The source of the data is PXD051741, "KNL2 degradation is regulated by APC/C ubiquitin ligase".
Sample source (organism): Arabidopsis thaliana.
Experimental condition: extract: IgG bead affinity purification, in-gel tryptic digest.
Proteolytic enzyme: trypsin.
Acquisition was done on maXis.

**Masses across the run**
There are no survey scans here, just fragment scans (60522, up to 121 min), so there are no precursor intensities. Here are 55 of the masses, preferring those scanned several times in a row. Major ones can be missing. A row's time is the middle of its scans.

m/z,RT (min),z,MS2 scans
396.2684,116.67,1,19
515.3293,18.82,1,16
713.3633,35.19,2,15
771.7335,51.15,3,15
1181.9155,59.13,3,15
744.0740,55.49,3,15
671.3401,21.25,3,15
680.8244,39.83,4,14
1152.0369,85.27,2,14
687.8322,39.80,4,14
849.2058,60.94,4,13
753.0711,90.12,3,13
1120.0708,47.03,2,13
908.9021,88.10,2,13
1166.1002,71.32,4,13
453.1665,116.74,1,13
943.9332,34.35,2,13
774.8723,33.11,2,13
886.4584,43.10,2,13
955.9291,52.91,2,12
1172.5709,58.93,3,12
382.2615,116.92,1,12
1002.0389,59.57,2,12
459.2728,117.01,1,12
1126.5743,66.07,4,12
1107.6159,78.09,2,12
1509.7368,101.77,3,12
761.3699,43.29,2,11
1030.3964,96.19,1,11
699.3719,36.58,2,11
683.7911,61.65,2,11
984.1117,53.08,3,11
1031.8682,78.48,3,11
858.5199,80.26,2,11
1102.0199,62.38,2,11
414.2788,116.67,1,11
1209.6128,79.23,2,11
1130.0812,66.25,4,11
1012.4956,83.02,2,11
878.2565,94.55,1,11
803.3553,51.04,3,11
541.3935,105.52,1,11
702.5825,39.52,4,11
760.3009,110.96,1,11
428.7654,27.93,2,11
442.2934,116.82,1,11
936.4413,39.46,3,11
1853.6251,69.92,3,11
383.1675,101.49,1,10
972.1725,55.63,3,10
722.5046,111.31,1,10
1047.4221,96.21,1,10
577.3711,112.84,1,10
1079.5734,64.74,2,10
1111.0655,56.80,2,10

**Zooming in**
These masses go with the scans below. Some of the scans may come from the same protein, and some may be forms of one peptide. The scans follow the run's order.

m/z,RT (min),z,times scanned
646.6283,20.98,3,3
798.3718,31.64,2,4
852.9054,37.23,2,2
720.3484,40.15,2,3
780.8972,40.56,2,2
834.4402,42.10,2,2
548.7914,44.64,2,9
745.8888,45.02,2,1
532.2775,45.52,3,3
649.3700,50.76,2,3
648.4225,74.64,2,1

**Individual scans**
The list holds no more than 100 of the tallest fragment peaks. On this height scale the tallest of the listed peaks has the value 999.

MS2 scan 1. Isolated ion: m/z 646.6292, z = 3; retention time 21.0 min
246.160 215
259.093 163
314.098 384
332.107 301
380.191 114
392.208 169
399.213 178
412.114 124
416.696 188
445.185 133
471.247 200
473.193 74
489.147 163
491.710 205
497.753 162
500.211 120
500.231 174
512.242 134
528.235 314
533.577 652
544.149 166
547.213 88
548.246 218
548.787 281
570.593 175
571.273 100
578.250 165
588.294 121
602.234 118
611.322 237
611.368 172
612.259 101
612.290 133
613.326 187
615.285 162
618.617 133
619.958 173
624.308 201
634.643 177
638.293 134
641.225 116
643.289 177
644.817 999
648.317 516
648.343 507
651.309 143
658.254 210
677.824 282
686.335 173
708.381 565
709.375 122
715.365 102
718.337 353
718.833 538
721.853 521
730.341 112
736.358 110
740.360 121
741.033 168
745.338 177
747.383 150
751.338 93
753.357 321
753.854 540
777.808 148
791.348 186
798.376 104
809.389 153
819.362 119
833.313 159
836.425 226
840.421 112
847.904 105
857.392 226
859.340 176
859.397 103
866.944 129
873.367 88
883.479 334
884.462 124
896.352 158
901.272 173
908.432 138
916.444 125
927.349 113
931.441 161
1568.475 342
Top candidate: QPNPM(ox)NSETSQPHLDAR
Assignment confidence: very likely, 90%
From: Transcriptional corepressor LEUNIG_HOMOLOG (LUH, O48847)
Peaks accounted for:
246.16	y(2) +AR
611.32	y(5) +HLD
708.38	y(6) +P
836.43	y(7) +Q
677.82	y(12)^2+
751.34	y(13)^2+ +M(ox)
533.58	y(14)^3+ +P
612.29	y(11)-NH3^2+
791.35	y(14)-NH3^2+
896.35	b(8)-H2O
873.37	b(16)-H2O^2+

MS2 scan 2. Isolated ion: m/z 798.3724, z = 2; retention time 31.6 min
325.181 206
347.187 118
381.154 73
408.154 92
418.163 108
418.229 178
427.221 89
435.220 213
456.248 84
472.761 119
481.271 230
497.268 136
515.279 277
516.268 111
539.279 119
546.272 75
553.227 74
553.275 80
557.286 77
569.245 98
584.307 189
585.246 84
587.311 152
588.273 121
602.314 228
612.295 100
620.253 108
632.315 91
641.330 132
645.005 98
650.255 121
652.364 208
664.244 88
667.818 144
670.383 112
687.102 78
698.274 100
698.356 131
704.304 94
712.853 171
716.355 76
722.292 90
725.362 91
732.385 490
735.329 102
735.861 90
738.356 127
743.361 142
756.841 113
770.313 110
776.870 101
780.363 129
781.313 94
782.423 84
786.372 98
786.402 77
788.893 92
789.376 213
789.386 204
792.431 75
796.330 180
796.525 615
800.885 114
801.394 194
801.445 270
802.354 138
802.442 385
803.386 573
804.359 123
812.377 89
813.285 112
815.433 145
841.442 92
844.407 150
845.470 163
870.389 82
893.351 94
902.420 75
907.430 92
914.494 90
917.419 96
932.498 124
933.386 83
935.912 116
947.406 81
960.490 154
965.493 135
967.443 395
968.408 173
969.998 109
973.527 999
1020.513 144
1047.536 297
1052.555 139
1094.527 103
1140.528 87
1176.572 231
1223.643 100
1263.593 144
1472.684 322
Top candidate: SSSASEDSISNLAEAK
Assignment confidence: near certain, 99%
From: non-specific serine/threonine protein kinase (Q9MAI7)
Peaks accounted for:
347.19	y(3) +EAK
418.23	y(4) +A
732.39	y(7) +SNL
845.47	y(8) +I
932.50	y(9) +S
1047.54	y(10) +D
1176.57	y(11) +E
1263.59	y(12) +S
632.32	y(12)^2+
667.82	y(13)^2+ +A
664.24	b(7)
914.49	y(9)-H2O
933.39	b(10)-H2O
789.38	precursor-H2O^2+

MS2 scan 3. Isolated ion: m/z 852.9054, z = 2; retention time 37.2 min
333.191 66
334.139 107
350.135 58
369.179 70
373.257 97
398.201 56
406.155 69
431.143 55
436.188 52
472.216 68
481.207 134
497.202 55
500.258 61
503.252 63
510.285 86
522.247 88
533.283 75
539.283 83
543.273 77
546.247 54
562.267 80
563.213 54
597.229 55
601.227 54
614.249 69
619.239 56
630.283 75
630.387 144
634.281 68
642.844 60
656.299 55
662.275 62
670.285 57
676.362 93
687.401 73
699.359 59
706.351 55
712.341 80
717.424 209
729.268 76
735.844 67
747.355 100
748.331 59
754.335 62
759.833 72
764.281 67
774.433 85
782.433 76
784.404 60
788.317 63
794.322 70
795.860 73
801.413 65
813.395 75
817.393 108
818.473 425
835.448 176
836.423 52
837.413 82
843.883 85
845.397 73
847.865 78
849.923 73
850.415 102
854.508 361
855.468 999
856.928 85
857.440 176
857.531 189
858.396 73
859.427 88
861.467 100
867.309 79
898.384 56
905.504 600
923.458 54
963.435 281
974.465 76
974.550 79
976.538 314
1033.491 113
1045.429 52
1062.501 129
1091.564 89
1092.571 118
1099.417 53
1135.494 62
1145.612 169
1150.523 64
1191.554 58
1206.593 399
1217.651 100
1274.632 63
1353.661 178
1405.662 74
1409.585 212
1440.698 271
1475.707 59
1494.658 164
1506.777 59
Top candidate: YTSFDDASTSGTVVVR
Assignment confidence: near certain, 99%
From: non-specific serine/threonine protein kinase (Q9MAI7)
Peaks accounted for:
373.26	y(3) +VVR
630.39	y(6) +GTV
717.42	y(7) +S
818.47	y(8) +T
905.50	y(9) +S
976.54	y(10) +A
1091.56	y(11) +D
1206.59	y(12) +D
1353.66	y(13) +F
1440.70	y(14) +S
614.25	b(5)
729.27	b(6) +D
712.34	y(14)-NH3^2+
334.14	b(3)-H2O
481.21	b(4)-H2O
350.14	int SFD
1092.57	y(11) iso1
Likely interfering peptide: LVSDTEVSELETNDR (2+), giving y(5) 634.28, y(8) 963.44, y(9) 1062.50, y(13) 1494.66

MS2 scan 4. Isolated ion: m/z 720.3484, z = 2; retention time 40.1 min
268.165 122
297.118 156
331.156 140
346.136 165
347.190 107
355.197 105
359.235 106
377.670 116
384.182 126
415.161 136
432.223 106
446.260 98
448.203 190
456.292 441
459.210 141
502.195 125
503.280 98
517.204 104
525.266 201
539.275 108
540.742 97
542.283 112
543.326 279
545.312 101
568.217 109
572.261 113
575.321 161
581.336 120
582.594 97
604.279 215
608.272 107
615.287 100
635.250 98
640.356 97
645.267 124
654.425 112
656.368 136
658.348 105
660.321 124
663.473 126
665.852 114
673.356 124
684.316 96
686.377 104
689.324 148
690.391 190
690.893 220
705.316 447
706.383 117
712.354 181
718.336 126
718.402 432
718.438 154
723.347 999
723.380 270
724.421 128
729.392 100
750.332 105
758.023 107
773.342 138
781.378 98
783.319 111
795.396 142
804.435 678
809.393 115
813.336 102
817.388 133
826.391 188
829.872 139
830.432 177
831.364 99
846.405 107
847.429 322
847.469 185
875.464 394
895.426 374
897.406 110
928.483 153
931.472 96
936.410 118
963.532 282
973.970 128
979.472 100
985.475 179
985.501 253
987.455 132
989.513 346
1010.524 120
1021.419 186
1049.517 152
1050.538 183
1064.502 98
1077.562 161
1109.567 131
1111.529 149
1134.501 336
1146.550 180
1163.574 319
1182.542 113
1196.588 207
Top candidate: EFSSNANFSPLAR
Assignment confidence: near certain, 99%
From: non-specific serine/threonine protein kinase (Q9MAI7)
Peaks accounted for:
359.24	y(3) +LAR
456.29	y(4) +P
543.33	y(5) +S
690.39	y(6) +F
804.44	y(7) +N
875.46	y(8) +A
989.51	y(9) +N
1163.57	y(11) +SS
1146.55	y(11)-NH3
346.14	b(3)-H2O

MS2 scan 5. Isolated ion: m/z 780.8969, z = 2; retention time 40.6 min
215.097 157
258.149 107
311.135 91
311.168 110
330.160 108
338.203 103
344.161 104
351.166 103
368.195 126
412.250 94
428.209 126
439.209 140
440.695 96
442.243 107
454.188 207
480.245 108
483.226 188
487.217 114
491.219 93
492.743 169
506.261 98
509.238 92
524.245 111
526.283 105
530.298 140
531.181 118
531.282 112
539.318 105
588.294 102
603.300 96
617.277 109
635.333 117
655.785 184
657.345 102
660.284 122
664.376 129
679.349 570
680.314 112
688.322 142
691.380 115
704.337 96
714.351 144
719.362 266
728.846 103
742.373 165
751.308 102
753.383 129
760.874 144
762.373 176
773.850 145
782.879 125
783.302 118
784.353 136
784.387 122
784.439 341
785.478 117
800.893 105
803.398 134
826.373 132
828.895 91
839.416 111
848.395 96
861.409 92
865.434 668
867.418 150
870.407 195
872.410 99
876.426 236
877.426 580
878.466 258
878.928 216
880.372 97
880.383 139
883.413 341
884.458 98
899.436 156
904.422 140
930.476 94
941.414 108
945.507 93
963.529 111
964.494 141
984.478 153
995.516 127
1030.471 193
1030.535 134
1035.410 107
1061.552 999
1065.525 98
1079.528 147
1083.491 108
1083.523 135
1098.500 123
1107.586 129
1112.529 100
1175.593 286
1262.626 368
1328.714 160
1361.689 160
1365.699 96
Top candidate: AQVSNPVWGGYVQR
Assignment confidence: near certain, 99%
From: DNA topoisomerase 3-beta (At2g32000, F4ISQ7)
Peaks accounted for:
679.35	y(6)
865.43	y(7) +W
964.49	y(8) +V
1061.55	y(9) +P
531.28	y(9)^2+
1175.59	y(10) +N
588.29	y(10)^2+
1262.63	y(11) +S
1361.69	y(12) +V
848.40	y(7)-NH3
368.20	b(4)-H2O
483.23	b(5)-NH3
311.17	int NPV

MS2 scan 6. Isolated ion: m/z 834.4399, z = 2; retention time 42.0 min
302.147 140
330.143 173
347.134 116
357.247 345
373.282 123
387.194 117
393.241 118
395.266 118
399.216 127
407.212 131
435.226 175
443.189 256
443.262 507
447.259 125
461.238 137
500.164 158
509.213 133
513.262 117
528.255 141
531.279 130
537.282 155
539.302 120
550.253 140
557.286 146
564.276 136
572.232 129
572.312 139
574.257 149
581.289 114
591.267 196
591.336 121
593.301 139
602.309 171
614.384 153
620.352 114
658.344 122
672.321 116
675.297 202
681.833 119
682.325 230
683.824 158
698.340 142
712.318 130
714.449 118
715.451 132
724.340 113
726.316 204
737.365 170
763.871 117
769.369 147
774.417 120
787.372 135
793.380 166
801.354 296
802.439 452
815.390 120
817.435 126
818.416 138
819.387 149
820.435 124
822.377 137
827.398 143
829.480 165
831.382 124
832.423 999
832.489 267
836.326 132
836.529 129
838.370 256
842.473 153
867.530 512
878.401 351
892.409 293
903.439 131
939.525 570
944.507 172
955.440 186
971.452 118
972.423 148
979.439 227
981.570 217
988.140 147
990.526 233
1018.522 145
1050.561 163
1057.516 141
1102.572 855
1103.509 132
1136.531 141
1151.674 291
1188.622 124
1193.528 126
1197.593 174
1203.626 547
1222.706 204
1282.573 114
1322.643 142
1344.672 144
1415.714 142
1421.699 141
Top candidate: PGM(ox)GSAGLNPGVSGLPLK
Assignment confidence: toss-up, 55%
From: Transcriptional corepressor LEUNIG_HOMOLOG (LUH, O48847), if the peptide is right
Peaks accounted for:
357.25	y(3) +PLK
614.38	y(6) +SGL
867.53	y(9) +PGV
981.57	y(10) +N
1151.67	y(12) +GL
1222.71	y(13) +A
801.35	b(9)
955.44	b(11) +PG
802.44	precursor-CH4SO^2+

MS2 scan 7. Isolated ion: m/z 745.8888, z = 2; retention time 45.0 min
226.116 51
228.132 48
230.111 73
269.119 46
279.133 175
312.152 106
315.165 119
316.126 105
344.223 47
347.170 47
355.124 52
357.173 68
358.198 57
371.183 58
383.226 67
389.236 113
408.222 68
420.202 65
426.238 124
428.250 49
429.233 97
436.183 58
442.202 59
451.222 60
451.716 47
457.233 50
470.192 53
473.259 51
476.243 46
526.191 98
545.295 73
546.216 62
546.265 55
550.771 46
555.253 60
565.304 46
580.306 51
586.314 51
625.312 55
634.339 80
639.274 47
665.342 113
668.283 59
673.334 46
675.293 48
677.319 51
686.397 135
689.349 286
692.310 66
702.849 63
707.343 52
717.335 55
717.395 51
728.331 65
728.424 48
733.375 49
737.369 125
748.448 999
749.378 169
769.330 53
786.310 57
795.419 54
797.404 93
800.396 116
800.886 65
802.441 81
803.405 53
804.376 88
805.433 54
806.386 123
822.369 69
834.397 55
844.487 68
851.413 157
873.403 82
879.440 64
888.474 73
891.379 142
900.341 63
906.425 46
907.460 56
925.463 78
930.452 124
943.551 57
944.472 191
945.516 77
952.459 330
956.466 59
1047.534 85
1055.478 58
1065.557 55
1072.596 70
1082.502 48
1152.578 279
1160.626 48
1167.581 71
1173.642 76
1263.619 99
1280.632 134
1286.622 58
Top candidate: LPQSITGEEFLEK
Assignment confidence: near certain, 99%
From: L-arabinokinase (AN1_LOCUS14623, A0A654FI53)
Peaks accounted for:
389.24	y(3) +LEK
665.34	y(5) +EF
851.41	y(7) +GE
952.46	y(8) +T
1065.56	y(9) +I
1152.58	y(10) +S
1280.63	y(11) +Q
689.35	y(12)^2+ +P
426.24	b(4)
834.40	y(7)-NH3
1047.53	y(9)-H2O
1263.62	y(11)-NH3
408.22	b(4)-H2O
737.37	precursor-NH3^2+

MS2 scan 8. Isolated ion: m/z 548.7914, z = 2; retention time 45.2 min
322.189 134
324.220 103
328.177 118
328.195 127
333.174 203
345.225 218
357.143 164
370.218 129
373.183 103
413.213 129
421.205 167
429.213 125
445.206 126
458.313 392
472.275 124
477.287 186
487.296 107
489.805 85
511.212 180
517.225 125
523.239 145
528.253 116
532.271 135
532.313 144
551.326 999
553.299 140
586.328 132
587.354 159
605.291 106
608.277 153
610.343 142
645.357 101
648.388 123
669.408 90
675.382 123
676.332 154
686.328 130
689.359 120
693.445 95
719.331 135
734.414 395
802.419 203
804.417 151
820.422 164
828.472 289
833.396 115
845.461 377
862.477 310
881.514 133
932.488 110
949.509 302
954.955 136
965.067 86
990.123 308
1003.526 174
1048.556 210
Top candidate: FSQFELIGR
Assignment confidence: near certain, 99%
From: non-specific serine/threonine protein kinase (Q9MAI7)
Peaks accounted for:
345.23	y(3) +IGR
458.31	y(4) +L
587.35	y(5) +E
734.41	y(6) +F
862.48	y(7) +Q
949.51	y(8) +S
328.20	y(3)-NH3
845.46	y(7)-NH3
932.49	y(8)-NH3

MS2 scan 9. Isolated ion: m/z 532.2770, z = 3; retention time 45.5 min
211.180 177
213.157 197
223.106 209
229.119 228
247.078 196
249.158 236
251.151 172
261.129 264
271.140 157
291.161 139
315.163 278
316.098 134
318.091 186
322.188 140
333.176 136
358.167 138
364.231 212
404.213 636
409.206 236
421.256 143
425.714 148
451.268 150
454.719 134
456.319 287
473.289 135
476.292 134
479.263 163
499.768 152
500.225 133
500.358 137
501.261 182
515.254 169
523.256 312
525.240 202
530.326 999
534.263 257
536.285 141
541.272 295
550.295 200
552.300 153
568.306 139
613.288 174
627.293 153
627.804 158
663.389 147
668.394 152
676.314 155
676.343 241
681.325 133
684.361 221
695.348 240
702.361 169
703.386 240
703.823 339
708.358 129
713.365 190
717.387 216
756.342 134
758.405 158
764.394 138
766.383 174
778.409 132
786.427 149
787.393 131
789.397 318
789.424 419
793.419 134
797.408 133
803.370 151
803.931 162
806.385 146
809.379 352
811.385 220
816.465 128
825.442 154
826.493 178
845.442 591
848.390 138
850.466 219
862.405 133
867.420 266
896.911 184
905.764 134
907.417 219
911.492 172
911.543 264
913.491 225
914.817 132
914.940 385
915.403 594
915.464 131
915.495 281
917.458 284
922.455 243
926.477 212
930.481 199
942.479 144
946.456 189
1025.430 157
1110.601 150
Top candidate: DLLHAVEYLHAEGK
Assignment confidence: very likely, 90%
From: non-specific serine/threonine protein kinase (Q9MAI7)
Peaks accounted for:
333.18	y(3) +EGK
404.21	y(4) +A
541.27	y(5) +H
271.14	y(5)^2+
409.21	y(7)^2+ +YL
946.46	y(8) +E
229.12	b(2) +DL
479.26	b(4) +LH
550.30	b(5) +A
778.41	b(7) +VE
315.16	y(3)-H2O
523.26	y(5)-H2O
451.27	a(4)

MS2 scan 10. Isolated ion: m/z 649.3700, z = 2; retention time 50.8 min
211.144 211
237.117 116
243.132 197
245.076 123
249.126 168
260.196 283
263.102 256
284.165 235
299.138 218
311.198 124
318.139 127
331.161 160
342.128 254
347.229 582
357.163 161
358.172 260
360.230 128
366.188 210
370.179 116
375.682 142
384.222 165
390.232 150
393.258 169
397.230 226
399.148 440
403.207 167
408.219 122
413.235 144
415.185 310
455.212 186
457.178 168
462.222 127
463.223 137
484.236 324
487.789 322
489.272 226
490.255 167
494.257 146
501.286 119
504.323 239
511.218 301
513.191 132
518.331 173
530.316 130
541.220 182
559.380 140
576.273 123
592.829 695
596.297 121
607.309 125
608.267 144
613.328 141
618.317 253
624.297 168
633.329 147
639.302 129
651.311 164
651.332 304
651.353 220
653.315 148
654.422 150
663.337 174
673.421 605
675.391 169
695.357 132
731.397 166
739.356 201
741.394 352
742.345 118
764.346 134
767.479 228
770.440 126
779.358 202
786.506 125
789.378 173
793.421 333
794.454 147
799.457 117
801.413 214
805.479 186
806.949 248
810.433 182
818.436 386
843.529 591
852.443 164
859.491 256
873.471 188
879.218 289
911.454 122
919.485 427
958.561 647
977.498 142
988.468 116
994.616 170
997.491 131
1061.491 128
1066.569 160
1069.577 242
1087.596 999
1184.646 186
Top candidate: LPEDGIGGLVSLK
Assignment confidence: near certain, 99%
From: Uncharacterized protein At2g18900 (At2g18900, O64620)
Peaks accounted for:
260.20	y(2) +LK
347.23	y(3) +S
559.38	y(5) +LV
673.42	y(7) +GG
786.51	y(8) +I
843.53	y(9) +G
958.56	y(10) +D
1087.60	y(11) +E
1184.65	y(12) +P
592.83	y(12)^2+
211.14	b(2) +LP
455.21	b(4) +ED
739.36	b(8)
852.44	b(9) +L
1069.58	y(11)-H2O
607.31	b(6)-H2O
342.13	int PED
399.15	int PEDG

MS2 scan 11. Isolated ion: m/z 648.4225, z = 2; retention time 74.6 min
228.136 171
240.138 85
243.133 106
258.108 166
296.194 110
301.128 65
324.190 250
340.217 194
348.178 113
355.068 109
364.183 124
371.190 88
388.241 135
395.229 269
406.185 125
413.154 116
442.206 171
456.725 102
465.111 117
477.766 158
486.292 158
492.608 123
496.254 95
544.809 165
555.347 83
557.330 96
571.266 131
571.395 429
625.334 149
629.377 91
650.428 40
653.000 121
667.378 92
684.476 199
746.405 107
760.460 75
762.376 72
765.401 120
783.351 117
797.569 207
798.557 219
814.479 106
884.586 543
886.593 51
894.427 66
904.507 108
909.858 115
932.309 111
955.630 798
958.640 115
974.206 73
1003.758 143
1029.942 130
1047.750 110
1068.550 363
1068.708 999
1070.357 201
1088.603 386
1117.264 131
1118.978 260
Top candidate: VQIASLIGLLIR
Assignment confidence: near certain, 99%
From: Serine/threonine-protein kinase RUNKEL (RUK, F4JY37)
Peaks accounted for:
571.40	y(5)
684.48	y(6) +I
797.57	y(7) +L
884.59	y(8) +S
955.63	y(9) +A
1068.71	y(10) +I
228.14	b(2) +VQ
324.19	b(3)-NH3
395.23	b(4)-NH3

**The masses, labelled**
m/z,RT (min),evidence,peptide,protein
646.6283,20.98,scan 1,QPNPM(ox)NSETSQPHLDAR,LUH
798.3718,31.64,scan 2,SSSASEDSISNLAEAK,non-specific serine/threonine protein kinase (Q9MAI7)
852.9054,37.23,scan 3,YTSFDDASTSGTVVVR,non-specific serine/threonine protein kinase (Q9MAI7)
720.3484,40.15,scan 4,EFSSNANFSPLAR,non-specific serine/threonine protein kinase (Q9MAI7)
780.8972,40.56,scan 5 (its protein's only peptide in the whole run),AQVSNPVWGGYVQR,At2g32000 (rests on one peptide)
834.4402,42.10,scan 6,PGM(ox)GSAGLNPGVSGLPLK (uncertain),"LUH, if the peptide is right"
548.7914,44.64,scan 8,FSQFELIGR,non-specific serine/threonine protein kinase (Q9MAI7)
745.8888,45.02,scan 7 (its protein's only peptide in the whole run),LPQSITGEEFLEK,L-arabinokinase (A0A654FI53) (rests on one peptide)
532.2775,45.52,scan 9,DLLHAVEYLHAEGK,non-specific serine/threonine protein kinase (Q9MAI7)
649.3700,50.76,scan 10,LPEDGIGGLVSLK,Uncharacterized protein At2g18900 (O64620)
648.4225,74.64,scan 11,VQIASLIGLLIR,RUK

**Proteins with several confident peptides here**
- Scans 2, 3, 4, 8 and 9: 5 peptides of non-specific serine/threonine protein kinase (Q9MAI7). These scans cover residues 15-23, 129-142, 450-465, 487-502 and 661-673 of its 690 residues.